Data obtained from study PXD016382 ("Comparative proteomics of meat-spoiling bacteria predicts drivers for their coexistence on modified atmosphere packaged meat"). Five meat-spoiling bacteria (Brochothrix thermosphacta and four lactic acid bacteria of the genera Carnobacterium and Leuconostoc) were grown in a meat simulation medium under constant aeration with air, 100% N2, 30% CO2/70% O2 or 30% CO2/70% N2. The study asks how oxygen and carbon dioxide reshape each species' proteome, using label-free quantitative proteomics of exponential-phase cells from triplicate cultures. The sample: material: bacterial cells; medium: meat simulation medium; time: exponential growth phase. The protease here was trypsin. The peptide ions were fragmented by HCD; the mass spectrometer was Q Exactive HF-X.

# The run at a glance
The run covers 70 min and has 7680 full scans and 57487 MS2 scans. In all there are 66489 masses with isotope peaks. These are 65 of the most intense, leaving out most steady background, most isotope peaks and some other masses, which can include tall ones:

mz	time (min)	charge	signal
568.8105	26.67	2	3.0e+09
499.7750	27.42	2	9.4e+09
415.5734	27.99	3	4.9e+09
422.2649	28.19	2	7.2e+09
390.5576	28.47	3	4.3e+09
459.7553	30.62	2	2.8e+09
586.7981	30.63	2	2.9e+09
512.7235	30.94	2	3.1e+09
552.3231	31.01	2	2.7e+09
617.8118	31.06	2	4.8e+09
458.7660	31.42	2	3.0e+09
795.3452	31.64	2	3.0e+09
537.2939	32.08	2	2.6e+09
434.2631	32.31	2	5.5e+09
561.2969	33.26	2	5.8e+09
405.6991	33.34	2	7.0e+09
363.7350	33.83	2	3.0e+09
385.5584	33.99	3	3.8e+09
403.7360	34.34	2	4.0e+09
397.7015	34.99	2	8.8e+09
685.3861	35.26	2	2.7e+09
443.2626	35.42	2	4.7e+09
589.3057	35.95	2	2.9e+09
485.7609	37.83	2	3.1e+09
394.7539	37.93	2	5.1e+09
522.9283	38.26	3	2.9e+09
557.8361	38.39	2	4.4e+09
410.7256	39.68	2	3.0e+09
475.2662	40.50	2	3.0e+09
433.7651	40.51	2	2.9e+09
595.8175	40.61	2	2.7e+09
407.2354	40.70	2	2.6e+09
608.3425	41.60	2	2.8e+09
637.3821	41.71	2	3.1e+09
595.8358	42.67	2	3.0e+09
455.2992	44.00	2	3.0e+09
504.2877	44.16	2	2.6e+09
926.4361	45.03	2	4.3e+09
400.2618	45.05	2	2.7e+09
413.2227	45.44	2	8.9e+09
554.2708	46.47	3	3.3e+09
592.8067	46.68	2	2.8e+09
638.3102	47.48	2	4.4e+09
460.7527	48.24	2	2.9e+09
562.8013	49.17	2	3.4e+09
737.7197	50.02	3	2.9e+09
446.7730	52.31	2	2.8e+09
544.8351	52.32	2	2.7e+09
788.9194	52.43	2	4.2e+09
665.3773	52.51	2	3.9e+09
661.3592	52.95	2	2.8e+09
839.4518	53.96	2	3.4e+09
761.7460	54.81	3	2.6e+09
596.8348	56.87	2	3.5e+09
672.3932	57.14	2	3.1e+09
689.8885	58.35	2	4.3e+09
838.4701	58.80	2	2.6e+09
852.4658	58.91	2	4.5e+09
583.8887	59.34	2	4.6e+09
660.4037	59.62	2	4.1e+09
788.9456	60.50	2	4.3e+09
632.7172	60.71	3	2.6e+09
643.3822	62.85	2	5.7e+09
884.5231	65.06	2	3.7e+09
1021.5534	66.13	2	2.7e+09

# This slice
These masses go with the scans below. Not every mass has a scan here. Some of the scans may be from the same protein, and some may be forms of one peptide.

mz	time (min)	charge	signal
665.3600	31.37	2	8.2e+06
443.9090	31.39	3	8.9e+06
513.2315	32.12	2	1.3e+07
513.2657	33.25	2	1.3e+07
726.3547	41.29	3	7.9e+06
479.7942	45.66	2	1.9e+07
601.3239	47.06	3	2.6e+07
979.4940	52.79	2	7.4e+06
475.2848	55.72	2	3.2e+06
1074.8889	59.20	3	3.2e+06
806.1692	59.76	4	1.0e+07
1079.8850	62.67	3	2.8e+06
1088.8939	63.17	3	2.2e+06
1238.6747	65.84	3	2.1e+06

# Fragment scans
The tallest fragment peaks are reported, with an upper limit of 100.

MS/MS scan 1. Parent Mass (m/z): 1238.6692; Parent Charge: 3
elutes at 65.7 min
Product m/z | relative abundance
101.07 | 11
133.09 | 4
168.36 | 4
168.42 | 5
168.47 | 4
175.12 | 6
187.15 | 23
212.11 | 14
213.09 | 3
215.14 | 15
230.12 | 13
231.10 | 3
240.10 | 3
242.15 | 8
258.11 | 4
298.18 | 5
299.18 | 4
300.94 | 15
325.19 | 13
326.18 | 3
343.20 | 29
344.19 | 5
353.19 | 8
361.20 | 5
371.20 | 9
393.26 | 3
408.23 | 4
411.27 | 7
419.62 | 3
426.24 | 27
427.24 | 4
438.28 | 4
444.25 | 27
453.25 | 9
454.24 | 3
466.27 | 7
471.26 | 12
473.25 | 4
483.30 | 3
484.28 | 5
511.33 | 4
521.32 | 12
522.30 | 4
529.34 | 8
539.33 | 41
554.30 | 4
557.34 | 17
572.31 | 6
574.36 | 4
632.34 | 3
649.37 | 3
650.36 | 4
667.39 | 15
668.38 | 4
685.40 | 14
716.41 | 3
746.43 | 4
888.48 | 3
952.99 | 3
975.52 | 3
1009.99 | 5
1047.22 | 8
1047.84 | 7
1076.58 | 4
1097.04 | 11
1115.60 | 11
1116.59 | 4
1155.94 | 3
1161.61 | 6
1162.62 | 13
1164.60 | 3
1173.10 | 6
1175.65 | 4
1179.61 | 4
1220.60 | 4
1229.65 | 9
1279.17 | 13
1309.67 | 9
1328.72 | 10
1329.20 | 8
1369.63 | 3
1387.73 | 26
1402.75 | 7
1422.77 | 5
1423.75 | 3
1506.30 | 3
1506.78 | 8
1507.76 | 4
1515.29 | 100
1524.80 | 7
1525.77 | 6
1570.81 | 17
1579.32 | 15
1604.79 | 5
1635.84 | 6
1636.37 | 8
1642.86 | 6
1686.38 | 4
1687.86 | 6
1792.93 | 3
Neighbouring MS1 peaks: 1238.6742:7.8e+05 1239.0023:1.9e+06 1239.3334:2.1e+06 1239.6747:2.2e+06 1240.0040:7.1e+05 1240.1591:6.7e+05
Best hit: TIQTLQPEFVVIDSIQTIYHPDVTSAAGSVTQVR (very high)
Source protein: DNA repair protein RadA (radA, A0A1D2KGY7)
Peak labels: 1515.29 y28++; 539.33 b5-H2O; 343.20 b3; 426.24 b4-H2O; 444.25 b4; 1387.73 y14; 187.15 a2; 557.34 b5; 1570.81 y29-NH3++; 215.14 b2; 1579.32 y29++; 667.39 b6-H2O; 212.11 internal-QT-H2O; 685.40 b6; 1279.17 y24++; 325.19 b3-H2O; 230.12 internal-QT; 471.26 internal-QTLQ; 1115.60 y21++; 101.07 imm Q; 1328.72 y25++; 1229.65 y23++; 529.34 a5; 1506.78 y15-H2O; 242.15 internal-IQ; 1524.80 y15; 1173.10 y22++; 572.31 internal-PEFVV; 175.12 y1; 1635.84 y30++; 1687.86 y16; 1076.58 y11; 668.38 b6-NH3; 473.25 internal-PEFV; 1686.38 y31++; 1507.76 y15-NH3; 1175.65 y12; 746.43 y7; 213.09 internal-PD; 1164.60 y22-NH3++; 326.18 b3-NH3; 888.48 y9; 1506.30 y28-H2O++; 975.52 y10

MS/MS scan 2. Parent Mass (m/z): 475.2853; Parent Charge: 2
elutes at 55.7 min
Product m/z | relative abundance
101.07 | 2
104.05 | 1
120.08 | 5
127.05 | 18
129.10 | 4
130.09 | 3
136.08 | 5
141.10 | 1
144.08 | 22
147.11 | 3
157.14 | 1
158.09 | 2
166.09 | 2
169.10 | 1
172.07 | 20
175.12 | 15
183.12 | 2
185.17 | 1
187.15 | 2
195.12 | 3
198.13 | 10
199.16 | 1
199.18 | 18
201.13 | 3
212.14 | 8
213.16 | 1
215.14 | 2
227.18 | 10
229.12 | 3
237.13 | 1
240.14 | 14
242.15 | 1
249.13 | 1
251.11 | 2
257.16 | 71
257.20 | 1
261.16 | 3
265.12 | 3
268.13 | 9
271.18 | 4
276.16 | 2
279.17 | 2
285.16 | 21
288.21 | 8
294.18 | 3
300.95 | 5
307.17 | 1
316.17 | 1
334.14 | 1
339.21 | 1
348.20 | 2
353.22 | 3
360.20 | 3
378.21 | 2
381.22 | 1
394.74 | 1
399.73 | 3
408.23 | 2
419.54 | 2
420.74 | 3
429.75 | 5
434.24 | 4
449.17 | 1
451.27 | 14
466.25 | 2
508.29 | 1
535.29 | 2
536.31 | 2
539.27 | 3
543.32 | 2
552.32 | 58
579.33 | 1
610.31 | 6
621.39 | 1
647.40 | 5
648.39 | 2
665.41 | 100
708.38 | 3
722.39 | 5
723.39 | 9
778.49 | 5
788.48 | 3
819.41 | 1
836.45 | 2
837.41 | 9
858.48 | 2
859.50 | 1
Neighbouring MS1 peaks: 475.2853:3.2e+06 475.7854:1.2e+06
Best hit: [Carbamidomethyl]-NLLTYLR (high)
Source protein: Small ribosomal subunit protein uS15 (rpsO, A0A1D2JQP6)
Peak labels: 665.41 y5; 257.16 a2; 552.32 y4; 144.08 a1; 285.16 b2; 172.07 b1; 199.18 internal-LL-CO; 175.12 y1; 451.27 y3; 227.18 internal-LL; 268.13 b2-NH3; 288.21 y2; 136.08 imm Y; 778.49 y6; 647.40 y5-H2O; 271.18 y2-NH3; 434.24 y3-NH3; 360.20 internal-LTY-H2O; 265.12 internal-TY; 187.15 internal-LT-CO; 378.21 internal-LTY; 158.09 y1-NH3; 215.14 internal-LT; 535.29 y4-NH3; 381.22 b3-NH3; 237.13 internal-TY-CO

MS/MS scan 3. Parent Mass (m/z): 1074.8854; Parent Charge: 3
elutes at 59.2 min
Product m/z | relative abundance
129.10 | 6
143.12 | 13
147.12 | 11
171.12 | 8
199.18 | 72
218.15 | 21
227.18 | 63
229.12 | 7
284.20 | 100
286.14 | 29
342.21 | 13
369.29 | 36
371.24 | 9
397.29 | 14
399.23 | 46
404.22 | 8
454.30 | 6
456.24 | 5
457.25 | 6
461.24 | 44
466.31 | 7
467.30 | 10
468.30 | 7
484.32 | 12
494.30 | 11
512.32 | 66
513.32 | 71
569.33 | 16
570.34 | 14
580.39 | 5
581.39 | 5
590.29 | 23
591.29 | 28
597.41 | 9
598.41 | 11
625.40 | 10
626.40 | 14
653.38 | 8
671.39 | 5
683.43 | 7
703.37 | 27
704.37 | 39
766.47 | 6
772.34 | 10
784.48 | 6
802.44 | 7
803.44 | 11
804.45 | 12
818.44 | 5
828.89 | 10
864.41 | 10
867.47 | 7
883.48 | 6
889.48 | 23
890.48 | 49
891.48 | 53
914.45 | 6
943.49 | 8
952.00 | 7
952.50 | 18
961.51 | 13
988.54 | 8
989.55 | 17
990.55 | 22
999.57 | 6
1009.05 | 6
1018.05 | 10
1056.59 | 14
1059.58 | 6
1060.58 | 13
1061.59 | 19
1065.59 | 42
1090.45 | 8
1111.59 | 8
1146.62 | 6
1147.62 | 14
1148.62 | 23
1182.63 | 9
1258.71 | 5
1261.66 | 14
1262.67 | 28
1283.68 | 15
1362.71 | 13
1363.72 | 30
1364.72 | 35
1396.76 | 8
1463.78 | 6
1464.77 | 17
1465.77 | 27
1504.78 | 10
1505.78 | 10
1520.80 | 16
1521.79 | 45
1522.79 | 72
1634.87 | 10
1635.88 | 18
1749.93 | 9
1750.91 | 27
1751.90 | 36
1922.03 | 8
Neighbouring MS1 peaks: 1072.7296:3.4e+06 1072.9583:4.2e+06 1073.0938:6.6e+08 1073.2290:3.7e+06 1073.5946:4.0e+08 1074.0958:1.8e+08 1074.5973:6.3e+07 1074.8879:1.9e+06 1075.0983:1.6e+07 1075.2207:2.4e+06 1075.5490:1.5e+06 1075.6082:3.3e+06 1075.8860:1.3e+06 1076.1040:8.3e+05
Best hit: AYATHEGDTGSPEVQIAVLTADINSLN[Deamidated]GHLK (low); or AYATHEGDTGSPEVQIAVLTADIN[Deamidated]SLNGHLK (very low)
These differ only in where the modification sits.
Source protein: Small ribosomal subunit protein uS15 (rpsO, A0A1D2JQP6), if the peptide is right
Peak labels, taking the likeliest candidate: 1283.68 y12; 147.12 y1; 772.34 b15++; 864.41 b17++; 828.89 b16++; 1182.63 y11; 1396.76 y13; 1090.45 b11; 1111.59 y10; 129.10 y1-H2O; 883.48 y8

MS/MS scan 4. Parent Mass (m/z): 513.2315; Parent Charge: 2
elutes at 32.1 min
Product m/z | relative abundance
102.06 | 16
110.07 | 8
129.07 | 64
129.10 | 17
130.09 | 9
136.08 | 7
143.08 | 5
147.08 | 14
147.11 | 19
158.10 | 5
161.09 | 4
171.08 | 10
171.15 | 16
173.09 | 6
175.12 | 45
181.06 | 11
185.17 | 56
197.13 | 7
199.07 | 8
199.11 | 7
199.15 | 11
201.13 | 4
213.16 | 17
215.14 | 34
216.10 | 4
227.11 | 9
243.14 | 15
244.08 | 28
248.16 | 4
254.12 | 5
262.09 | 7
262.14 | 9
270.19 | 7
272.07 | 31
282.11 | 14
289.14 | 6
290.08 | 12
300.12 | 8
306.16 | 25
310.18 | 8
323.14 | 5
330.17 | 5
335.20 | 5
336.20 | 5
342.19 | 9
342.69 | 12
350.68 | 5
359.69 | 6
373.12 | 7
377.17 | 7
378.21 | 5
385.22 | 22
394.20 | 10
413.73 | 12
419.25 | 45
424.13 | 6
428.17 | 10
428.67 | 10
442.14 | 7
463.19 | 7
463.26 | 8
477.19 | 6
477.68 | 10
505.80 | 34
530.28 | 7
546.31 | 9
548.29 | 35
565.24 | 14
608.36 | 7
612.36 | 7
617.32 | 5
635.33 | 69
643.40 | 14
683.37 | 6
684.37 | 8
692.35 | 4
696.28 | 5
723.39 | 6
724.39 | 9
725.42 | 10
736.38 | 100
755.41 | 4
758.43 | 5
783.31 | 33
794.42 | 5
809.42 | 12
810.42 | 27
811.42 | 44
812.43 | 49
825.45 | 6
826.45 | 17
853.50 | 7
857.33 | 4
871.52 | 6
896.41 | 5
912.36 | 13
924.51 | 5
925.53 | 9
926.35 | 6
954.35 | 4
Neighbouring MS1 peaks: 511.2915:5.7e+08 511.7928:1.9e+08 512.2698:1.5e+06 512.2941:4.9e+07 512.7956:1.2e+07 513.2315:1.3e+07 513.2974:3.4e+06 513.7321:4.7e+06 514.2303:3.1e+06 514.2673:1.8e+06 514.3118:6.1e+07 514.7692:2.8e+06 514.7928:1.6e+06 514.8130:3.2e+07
Best hit: EC[Carbamidomethyl]TSELMR (very high)
Source protein: DNA repair protein RadA (radA, A0A1D2KGY7)
Peak labels: 736.38 y6; 635.33 y5; 175.12 y1; 419.25 y3; 548.29 y4; 272.07 b2-H2O; 306.16 y2; 102.06 a1; 290.08 b2; 262.09 a2; 530.28 y4-H2O; 373.12 b3-H2O; 289.14 y2-NH3; 359.69 y6-H2O++; 617.32 y5-H2O; 896.41 y7; 158.10 y1-NH3
Likely also present: IESMGMDDK/2 at m/z 513.23, with 147.11 y1; 243.14 b2; 262.14 y2; 330.17 b3; 377.17 y3; 565.24 y5; 696.28 y6; 783.31 y7; 912.36 y8

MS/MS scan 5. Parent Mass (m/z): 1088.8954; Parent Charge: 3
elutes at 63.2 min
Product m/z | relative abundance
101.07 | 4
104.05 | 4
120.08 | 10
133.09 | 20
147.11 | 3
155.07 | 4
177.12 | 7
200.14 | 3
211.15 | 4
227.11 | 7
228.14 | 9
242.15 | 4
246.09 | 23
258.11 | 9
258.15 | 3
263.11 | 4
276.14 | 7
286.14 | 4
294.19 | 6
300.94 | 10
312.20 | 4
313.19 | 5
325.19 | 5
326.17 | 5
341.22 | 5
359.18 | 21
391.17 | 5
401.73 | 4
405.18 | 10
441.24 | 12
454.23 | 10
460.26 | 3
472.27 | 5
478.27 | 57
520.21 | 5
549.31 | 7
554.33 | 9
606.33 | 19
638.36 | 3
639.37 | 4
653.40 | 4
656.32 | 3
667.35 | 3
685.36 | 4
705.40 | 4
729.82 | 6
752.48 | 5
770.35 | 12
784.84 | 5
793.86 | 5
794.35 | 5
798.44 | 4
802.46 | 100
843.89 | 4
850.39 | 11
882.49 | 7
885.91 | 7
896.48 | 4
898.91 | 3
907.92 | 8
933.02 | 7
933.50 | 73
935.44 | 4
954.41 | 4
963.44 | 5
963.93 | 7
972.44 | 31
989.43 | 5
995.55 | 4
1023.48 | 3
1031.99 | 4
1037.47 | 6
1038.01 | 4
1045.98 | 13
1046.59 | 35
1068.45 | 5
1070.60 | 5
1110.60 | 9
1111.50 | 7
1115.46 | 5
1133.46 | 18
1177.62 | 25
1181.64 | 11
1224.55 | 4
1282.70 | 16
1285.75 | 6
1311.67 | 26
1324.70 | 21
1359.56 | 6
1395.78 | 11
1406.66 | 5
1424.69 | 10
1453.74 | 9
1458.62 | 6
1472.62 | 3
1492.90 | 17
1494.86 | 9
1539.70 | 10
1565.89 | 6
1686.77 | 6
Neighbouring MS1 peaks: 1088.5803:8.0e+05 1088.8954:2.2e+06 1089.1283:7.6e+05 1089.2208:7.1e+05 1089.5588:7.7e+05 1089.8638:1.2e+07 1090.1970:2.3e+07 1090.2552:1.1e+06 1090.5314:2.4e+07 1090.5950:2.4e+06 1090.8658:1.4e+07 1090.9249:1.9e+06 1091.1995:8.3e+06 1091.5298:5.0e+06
Best hit: unknown

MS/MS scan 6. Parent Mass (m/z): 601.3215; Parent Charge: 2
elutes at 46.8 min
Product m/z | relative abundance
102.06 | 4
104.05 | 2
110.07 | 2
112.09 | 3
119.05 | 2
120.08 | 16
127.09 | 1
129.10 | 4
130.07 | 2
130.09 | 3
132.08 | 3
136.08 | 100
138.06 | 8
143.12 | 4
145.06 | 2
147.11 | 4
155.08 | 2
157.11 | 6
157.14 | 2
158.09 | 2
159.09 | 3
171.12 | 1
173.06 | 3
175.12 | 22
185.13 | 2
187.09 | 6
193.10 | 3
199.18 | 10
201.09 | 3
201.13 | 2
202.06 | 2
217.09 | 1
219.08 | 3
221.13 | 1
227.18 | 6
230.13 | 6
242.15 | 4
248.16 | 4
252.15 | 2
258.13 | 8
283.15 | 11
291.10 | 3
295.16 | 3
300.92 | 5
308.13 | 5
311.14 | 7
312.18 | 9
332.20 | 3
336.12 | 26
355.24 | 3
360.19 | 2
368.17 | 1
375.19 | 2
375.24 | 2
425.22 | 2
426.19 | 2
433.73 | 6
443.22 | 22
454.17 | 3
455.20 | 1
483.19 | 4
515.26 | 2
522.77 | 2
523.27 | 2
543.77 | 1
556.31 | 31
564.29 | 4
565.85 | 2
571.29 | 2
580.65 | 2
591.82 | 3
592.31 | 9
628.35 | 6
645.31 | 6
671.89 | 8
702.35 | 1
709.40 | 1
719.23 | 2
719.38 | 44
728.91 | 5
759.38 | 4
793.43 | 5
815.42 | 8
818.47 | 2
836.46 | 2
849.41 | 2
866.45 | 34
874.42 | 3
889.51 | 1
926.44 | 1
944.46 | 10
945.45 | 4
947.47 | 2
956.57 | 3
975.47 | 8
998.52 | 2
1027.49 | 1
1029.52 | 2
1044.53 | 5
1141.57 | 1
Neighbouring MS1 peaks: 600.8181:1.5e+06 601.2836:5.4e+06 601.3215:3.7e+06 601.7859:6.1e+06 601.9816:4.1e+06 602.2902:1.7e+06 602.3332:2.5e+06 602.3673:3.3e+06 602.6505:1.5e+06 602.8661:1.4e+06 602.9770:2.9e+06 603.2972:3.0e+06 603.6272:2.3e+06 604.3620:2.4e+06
Best hit: ILTDMPELNR (high)
Source protein: DNA repair protein RadA (radA, A0A1D2KGY7)
Peak labels: 175.12 y1; 199.18 a2; 975.47 y8; 628.35 y5; 157.11 y1-H2O; 227.18 b2; 102.06 imm E; 112.09 imm R-NH3; 874.42 y7; 104.05 imm M; 158.09 y1-NH3
Likely also present: DGYFYIMHR/2 at m/z 601.28, with 173.06 b2; 312.18 y2; 336.12 b3; 443.22 y3; 483.19 b4; 556.31 y4; 719.38 y5; 866.45 y6

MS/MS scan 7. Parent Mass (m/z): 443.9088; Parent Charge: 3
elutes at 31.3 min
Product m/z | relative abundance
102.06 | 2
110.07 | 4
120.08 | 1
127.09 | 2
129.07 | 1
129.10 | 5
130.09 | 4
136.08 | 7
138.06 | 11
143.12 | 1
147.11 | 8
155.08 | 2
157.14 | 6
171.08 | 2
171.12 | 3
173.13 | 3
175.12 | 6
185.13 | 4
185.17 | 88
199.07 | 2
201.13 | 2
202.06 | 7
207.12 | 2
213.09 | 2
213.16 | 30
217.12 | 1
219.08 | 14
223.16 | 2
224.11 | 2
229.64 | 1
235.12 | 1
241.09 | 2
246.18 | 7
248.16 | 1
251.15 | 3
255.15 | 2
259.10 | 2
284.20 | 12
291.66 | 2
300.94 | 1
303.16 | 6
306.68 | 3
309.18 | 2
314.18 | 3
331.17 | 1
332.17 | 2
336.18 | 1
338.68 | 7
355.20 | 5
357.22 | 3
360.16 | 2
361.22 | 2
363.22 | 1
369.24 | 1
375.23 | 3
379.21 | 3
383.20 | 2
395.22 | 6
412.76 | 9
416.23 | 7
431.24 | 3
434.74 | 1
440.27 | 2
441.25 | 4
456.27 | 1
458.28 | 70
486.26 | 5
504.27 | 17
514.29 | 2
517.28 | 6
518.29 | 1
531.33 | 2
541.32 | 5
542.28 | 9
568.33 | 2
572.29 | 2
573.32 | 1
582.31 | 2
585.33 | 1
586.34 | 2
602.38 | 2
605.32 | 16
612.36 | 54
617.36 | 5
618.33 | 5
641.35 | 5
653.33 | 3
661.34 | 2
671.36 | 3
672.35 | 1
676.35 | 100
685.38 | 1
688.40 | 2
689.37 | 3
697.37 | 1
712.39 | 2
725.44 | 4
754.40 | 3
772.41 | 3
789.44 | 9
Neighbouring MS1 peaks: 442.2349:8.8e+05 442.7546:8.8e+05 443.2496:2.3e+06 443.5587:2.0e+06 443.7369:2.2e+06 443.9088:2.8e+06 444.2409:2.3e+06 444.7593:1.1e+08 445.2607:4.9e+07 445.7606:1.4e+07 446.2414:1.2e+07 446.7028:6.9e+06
Best hit: HLGAYVATTGSPR (high)
Source protein: NADPH:quinone reductase (CNY62_03590, A0A1D2KBN5)
Peak labels: 542.28 b5; 416.23 y4; 136.08 imm Y; 175.12 y1; 517.28 y5; 641.35 b6; 618.33 y6; 110.07 imm H; 379.21 b4; 689.37 y7; 251.15 b2; 671.36 y7-H2O; 514.29 a5; 712.39 b7; 223.16 a2; 255.15 y2-NH3; 336.18 y7-H2O++

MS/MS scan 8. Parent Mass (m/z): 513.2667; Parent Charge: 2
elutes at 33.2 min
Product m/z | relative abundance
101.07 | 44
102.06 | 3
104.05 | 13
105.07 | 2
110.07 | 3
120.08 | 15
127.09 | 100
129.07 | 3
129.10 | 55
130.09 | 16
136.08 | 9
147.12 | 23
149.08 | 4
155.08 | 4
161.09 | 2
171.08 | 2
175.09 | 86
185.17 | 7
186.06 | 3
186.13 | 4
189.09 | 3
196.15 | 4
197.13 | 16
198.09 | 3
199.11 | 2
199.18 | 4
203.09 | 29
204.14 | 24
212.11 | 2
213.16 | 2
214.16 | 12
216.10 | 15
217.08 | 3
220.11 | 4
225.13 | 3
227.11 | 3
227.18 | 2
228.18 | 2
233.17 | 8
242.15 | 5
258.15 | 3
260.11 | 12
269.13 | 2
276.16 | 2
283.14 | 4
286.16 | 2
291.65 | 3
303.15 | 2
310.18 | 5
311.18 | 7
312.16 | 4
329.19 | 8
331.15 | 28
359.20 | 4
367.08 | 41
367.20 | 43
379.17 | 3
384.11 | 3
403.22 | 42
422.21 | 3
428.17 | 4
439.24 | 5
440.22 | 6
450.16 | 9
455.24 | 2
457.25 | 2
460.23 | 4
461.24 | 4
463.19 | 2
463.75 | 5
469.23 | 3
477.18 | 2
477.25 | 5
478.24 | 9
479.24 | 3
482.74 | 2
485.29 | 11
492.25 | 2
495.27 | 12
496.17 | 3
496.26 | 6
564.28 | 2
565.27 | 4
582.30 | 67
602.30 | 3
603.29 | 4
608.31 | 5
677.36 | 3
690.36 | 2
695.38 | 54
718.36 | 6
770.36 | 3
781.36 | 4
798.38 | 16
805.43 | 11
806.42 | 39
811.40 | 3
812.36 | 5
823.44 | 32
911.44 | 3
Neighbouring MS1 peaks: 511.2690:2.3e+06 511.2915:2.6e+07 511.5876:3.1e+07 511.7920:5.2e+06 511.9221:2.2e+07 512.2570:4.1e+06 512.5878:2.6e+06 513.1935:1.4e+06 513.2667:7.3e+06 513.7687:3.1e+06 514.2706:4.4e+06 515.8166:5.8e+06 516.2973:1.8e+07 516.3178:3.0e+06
Best hit: AMQISQYGK (very high)
Source protein: NADPH:quinone reductase (CNY62_03590, A0A1D2KBN5)
Peak labels: 175.09 a2; 582.30 y5; 129.10 y1-H2O; 695.38 y6; 101.07 imm Q; 367.20 y3; 403.22 y7-H2O++; 806.42 y7-NH3; 823.44 y7; 203.09 b2; 331.15 b3; 204.14 y2; 147.12 y1; 130.09 y1-NH3; 216.10 internal-SQ; 104.05 imm M; 495.27 y4; 260.11 internal-MQ; 214.16 internal-QI-CO; 805.43 y7-H2O; 478.24 y4-NH3; 136.08 imm Y; 329.19 internal-QIS; 311.18 internal-QIS-H2O; 242.15 internal-QI; 477.25 y4-H2O; 186.13 y2-H2O; 565.27 y5-NH3; 283.14 y5-NH3++; 379.17 internal-SQY; 198.09 internal-SQ-H2O; 469.23 y8-NH3++; 291.65 y5++; 457.25 internal-QISQ; 492.25 internal-ISQY; 303.15 a3; 564.28 y5-H2O

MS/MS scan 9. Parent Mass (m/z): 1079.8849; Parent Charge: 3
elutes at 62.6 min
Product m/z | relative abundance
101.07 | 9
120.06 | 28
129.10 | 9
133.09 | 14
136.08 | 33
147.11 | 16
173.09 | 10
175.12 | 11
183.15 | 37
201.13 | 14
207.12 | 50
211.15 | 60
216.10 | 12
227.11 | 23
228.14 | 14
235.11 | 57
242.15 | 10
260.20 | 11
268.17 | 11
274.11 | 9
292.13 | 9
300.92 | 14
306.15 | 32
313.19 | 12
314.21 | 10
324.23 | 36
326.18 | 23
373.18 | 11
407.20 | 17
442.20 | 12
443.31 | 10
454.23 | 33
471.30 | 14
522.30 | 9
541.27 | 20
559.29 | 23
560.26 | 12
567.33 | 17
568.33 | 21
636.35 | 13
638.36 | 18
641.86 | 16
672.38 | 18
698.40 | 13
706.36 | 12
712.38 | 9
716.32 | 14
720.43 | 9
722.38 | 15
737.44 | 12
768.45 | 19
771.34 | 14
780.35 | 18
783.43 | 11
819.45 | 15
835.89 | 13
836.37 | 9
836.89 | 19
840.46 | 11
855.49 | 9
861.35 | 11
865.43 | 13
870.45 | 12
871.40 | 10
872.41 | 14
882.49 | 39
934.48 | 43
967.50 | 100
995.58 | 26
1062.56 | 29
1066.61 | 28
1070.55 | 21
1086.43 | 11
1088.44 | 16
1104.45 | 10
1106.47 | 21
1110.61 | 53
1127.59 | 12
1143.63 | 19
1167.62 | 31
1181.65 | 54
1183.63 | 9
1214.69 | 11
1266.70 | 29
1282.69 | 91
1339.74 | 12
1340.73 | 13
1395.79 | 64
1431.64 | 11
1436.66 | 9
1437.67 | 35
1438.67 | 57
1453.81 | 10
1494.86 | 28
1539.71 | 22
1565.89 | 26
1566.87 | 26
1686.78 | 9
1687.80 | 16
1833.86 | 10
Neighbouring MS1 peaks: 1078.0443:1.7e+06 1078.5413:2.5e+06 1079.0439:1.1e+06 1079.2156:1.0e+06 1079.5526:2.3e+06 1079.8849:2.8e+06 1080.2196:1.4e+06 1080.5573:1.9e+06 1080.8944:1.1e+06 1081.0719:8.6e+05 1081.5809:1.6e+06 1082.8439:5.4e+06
Best hit: AYATH[Oxidation]EGDTGSPEVQIAVLTADINSLNGHLK (high)
Source protein: Small ribosomal subunit protein uS15 (rpsO, A0A1D2JQP6)
Peak labels: 1282.69 y12; 1395.79 y13; 235.11 b2; 1181.65 y11; 1110.61 y10; 207.12 a2; 882.49 y8; 136.08 imm Y; 306.15 b3; 1066.61 y20++; 1494.86 y14; 1565.89 y15; 995.58 y9; 568.33 y5; 836.89 b16++; 768.45 y7; 780.35 b15++; 638.36 internal-PEVQIA; 407.20 b4; 1088.44 b11-H2O; 147.11 y1; 716.32 b14++; 872.41 b17++; 771.34 b15-H2O++; 698.40 y13++; 313.19 internal-QIA; 560.26 b5; 861.35 b8; 260.20 y2; 314.21 internal-VLT; 129.10 y1-H2O; 274.11 internal-GDT; 101.07 imm Q

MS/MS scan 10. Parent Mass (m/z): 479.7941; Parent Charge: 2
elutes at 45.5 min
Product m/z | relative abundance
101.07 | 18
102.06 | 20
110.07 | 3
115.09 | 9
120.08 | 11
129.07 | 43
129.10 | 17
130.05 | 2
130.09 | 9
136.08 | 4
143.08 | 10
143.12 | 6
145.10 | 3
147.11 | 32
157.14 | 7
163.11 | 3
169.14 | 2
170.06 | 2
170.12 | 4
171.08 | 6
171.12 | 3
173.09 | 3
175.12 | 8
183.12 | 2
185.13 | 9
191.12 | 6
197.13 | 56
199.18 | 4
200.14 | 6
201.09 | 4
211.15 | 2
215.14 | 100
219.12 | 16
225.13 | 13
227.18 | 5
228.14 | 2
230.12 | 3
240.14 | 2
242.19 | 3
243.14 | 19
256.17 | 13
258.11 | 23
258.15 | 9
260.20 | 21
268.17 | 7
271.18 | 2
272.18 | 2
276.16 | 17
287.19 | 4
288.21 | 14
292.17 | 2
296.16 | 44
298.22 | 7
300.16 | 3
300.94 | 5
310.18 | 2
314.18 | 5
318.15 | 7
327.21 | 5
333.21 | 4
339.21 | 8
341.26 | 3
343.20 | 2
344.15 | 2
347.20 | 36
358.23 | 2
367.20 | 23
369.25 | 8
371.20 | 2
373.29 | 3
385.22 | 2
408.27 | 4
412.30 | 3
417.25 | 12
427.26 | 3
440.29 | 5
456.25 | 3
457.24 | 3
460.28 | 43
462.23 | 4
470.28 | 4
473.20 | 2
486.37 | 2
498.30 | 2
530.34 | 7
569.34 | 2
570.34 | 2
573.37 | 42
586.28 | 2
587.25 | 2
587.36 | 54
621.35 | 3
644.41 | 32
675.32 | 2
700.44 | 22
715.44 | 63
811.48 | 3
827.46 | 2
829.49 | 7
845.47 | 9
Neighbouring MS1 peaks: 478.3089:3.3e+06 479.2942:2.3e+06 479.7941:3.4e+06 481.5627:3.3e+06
Best hit: EIAALLAEK via the M+1 peak (high)
Source protein: Large-conductance mechanosensitive channel (mscL, A0A1D2LUI0)
Peak labels: 215.14 a2; 715.44 y7; 296.16 b3-H2O; 460.28 y4; 573.37 y5; 347.20 y3; 644.41 y6; 147.11 y1; 367.20 b4-H2O; 102.06 a1; 243.14 b2; 129.10 y1-H2O; 276.16 y2; 256.17 internal-IAA; 225.13 b2-H2O; 143.08 internal-AA; 130.09 y1-NH3; 258.15 y2-H2O; 115.09 internal-AA-CO; 185.13 internal-IA; 369.25 internal-IAAL; 157.14 internal-IA-CO; 298.22 internal-ALL; 314.18 b3; 227.18 internal-LL; 201.09 internal-AE; 470.28 parent-H2O++; 199.18 internal-LL-CO; 287.19 y5++; 173.09 internal-AE-CO; 427.26 internal-LLAE; 385.22 b4; 498.30 b5; 358.23 y7++
Likely also present: IEDDILIK/2 at m/z 479.78, with 260.20 y2; 373.29 y3; 473.20 b4; 486.37 y4; 586.28 b5; 845.47 y7

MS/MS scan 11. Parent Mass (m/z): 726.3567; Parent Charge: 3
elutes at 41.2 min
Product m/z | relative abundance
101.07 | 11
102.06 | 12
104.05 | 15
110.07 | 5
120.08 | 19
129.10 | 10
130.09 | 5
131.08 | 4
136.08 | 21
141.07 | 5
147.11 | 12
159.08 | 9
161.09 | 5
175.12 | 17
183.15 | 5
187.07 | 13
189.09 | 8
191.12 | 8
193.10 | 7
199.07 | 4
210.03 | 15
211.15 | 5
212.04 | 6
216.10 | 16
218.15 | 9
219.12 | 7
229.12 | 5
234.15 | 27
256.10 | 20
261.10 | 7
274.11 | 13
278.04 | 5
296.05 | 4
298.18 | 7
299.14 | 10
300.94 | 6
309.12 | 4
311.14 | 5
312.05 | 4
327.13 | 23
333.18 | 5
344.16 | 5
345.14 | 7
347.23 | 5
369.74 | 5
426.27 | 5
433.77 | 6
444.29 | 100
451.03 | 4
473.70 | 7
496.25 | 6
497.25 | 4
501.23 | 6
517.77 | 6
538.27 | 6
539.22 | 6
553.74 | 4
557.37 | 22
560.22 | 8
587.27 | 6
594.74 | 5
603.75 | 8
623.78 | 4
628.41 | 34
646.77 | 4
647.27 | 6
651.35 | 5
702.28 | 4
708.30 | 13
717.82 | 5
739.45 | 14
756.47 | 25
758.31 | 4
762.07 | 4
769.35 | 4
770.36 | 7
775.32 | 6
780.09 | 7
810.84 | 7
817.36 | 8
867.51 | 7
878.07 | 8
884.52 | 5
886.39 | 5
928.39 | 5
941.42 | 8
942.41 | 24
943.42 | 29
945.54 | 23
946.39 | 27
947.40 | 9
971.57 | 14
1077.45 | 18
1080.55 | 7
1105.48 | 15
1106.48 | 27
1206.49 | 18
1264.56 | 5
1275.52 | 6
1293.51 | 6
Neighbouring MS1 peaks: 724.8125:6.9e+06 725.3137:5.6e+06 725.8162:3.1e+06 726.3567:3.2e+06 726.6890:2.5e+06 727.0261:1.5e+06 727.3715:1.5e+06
Best hit: TSFNHTEEMESQQALPLSK (very high)
Source protein: DNA repair protein RadA (radA, A0A1D2KGY7)
Peak labels: 444.29 y4; 628.41 y6; 234.15 y2; 756.47 y7; 557.37 y5; 120.08 imm F; 1206.49 b10; 1077.45 b9; 216.10 internal-SQ; 104.05 imm M; 739.45 y7-NH3; 971.57 y9; 147.11 y1; 102.06 imm E; 101.07 imm Q; 129.10 y1-H2O; 189.09 b2; 603.75 b10++; 817.36 b7; 473.70 b8++; 261.10 internal-EM; 810.84 b14++; 298.18 internal-PLS; 867.51 y8-NH3; 587.27 b5; 1275.52 b11-H2O; 433.77 y8-H2O++; 775.32 b13++; 539.22 b9++; 647.27 b11++; 1293.51 b11; 110.07 imm H; 369.74 y7-H2O++; 594.74 b10-H2O++; 884.52 y8; 183.15 internal-LP-CO; 344.16 internal-SQQ; 130.09 y1-NH3; 426.27 y4-H2O; 211.15 internal-LP; 161.09 a2; 347.23 y3; 928.39 b8-H2O; 702.28 b12-H2O++
Likely also present: ADSAYGDSWYDAK/2 at m/z 724.81, with 187.07 b2; 218.15 y2; 274.11 b3; 333.18 y3; 345.14 b4; 496.25 y4; 941.42 y8

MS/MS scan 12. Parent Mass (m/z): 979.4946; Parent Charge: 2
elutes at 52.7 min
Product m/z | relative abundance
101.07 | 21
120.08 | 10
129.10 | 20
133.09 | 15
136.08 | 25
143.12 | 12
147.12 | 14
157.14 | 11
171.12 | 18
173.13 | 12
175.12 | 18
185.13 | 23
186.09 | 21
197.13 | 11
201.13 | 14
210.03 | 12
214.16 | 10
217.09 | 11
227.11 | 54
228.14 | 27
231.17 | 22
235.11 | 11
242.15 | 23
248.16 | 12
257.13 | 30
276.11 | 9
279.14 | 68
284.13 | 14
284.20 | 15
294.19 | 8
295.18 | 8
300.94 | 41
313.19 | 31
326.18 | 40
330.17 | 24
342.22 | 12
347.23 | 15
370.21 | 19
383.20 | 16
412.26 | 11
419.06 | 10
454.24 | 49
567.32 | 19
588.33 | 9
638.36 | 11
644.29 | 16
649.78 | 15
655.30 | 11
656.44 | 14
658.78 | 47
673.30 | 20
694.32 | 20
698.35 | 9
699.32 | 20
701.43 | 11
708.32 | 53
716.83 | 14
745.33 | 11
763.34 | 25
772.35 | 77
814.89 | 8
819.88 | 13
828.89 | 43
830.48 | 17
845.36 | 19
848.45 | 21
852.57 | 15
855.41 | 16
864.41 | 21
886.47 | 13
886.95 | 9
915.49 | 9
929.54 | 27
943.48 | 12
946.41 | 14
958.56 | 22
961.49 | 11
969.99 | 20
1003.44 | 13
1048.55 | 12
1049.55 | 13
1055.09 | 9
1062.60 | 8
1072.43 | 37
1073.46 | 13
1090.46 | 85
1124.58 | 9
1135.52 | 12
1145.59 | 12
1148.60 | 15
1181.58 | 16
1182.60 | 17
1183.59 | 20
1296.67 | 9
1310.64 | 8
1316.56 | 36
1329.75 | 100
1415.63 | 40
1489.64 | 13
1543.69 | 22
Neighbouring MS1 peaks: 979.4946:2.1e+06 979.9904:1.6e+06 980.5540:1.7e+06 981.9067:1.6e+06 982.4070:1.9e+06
Best hit: AYATHEGDTGSPEVQIAVL (very high)
Source protein: Small ribosomal subunit protein uS15 (rpsO, A0A1D2JQP6)
Peak labels: 1090.46 b11; 772.35 b15++; 708.32 b14++; 454.24 internal-PEVQ; 658.78 b13++; 828.89 b16++; 326.18 internal-PEV; 1415.63 b14; 1316.56 b13; 313.19 internal-QIA; 136.08 imm Y; 763.34 b15-H2O++; 231.17 y2; 1543.69 b15; 101.07 imm Q; 864.41 b17++; 699.32 b14-H2O++; 673.30 b6; 567.32 internal-PEVQI; 845.36 b8; 649.78 b13-H2O++; 284.20 y3-H2O; 946.41 b9; 819.88 b16-H2O++; 235.11 b2; 655.30 b6-H2O; 638.36 internal-PEVQIA; 412.26 internal-VQIA

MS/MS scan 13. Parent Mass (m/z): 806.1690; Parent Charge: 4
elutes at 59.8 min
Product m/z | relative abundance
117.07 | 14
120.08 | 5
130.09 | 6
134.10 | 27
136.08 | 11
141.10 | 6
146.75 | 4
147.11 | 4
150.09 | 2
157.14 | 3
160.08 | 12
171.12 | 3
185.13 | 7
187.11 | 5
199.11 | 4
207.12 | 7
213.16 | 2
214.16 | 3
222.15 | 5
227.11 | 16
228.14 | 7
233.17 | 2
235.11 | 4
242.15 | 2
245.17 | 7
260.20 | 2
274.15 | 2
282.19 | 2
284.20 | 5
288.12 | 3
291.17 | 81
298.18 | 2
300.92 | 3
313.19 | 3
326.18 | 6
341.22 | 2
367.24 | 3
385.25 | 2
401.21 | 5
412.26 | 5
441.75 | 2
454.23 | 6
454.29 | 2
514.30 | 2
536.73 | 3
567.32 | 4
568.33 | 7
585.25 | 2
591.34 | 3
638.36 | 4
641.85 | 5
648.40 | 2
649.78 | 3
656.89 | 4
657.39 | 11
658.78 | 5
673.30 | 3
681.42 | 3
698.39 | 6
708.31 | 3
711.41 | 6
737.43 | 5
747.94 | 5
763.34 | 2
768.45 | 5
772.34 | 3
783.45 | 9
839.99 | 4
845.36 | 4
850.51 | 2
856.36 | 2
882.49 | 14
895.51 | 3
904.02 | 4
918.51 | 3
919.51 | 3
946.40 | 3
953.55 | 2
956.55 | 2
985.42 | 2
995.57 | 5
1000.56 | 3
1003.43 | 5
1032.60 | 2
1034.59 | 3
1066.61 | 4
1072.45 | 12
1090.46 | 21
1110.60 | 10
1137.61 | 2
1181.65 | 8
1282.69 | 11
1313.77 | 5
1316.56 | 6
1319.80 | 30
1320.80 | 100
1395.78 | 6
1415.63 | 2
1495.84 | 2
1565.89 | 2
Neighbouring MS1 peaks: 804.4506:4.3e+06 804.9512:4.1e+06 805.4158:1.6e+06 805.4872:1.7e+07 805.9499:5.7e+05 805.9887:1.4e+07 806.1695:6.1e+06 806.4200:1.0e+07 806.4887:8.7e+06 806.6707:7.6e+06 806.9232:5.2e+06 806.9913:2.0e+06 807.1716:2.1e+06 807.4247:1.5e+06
Against scan 9, this peptide measures about 15.99 Da lighter. Shared peaks include scan 9's y9, y10, y11, y12, y13, y13++, y15 and y20++. Moved by the same mass, divided by the ion's charge: that scan's b8 to 845.36, b14++ to 708.31, b15++ to 772.34.
Best hit: AYATHEGDTGSPEVQIAVLTADINSLNGHLK (very high)
Source protein: Small ribosomal subunit protein uS15 (rpsO, A0A1D2JQP6)
Peak labels: 1090.46 b11; 882.49 y8; 1072.45 b11-H2O; 1282.69 y12; 136.08 imm Y; 1110.60 y10; 783.45 y15++; 1181.65 y11; 207.12 a2; 568.33 y5; 130.09 y1-NH3; 698.39 y13++; 1316.56 b13; 1395.78 y13; 326.18 internal-PEV; 711.41 y20+++; 1003.43 b10; 768.45 y7; 284.20 internal-IAV; 747.94 y14++; 995.57 y9; 401.21 internal-LTAD; 412.26 internal-VQIA; 658.78 b13++; 641.85 y12++; 839.99 y16++; 904.02 y17++; 638.36 internal-PEVQIA; 567.32 internal-PEVQI; 235.11 b2; 1066.61 y20++; 845.36 b8; 147.11 y1; 673.30 b6; 895.51 y17-NH3++; 649.78 b13-H2O++; 681.42 y6; 288.12 internal-TAD; 313.19 internal-QIA; 946.40 b9; 536.73 b11-H2O++; 708.31 b14++; 772.34 b15++; 260.20 y2; 953.55 y18++; 763.34 b15-H2O++; 1565.89 y15; 1415.63 b14; 441.75 y8++; 585.25 b12-H2O++; 985.42 b10-H2O; 341.22 internal-VQI; 454.29 y4; 385.25 internal-AVLT

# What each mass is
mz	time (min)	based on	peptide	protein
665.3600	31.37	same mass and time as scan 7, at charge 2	HLGAYVATTGSPR	NADPH:quinone reductase (A0A1D2KBN5)
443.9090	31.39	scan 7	HLGAYVATTGSPR	NADPH:quinone reductase (A0A1D2KBN5)
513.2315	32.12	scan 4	EC[Carbamidomethyl]TSELMR	radA
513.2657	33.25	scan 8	AMQISQYGK	NADPH:quinone reductase (A0A1D2KBN5)
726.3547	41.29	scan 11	TSFNHTEEMESQQALPLSK	radA
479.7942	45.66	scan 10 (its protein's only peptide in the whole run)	EIAALLAEK via the M+1 peak	mscL (rests on one peptide)
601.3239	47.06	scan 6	ILTDMPELNR	radA
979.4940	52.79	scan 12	AYATHEGDTGSPEVQIAVL	rpsO
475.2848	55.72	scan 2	[Carbamidomethyl]-NLLTYLR	rpsO
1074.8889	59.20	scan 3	AYATHEGDTGSPEVQIAVLTADINSLN[Deamidated]GHLK (uncertain)	rpsO, if the peptide is right
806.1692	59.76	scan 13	AYATHEGDTGSPEVQIAVLTADINSLNGHLK	rpsO
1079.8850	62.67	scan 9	AYATH[Oxidation]EGDTGSPEVQIAVLTADINSLNGHLK	rpsO
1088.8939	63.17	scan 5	unknown	-
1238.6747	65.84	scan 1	TIQTLQPEFVVIDSIQTIYHPDVTSAAGSVTQVR	radA

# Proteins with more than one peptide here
- Scans 1, 4, 6 and 11: 4 peptides of DNA repair protein RadA (radA, A0A1D2KGY7). These scans cover residues 48-66, 75-84 and 164-205 of its 461 residues.
- Scans 2, 9, 12 and 13: 3 peptides of Small ribosomal subunit protein uS15 (rpsO, A0A1D2JQP6). These scans cover residues 14-44 and 65-71 of its 89 residues. Scan 3 may belong here too.
- Scans 7 and 8: 2 peptides of NADPH:quinone reductase (CNY62_03590, A0A1D2KBN5). These scans cover residues 3-11 and 167-179 of its 337 residues.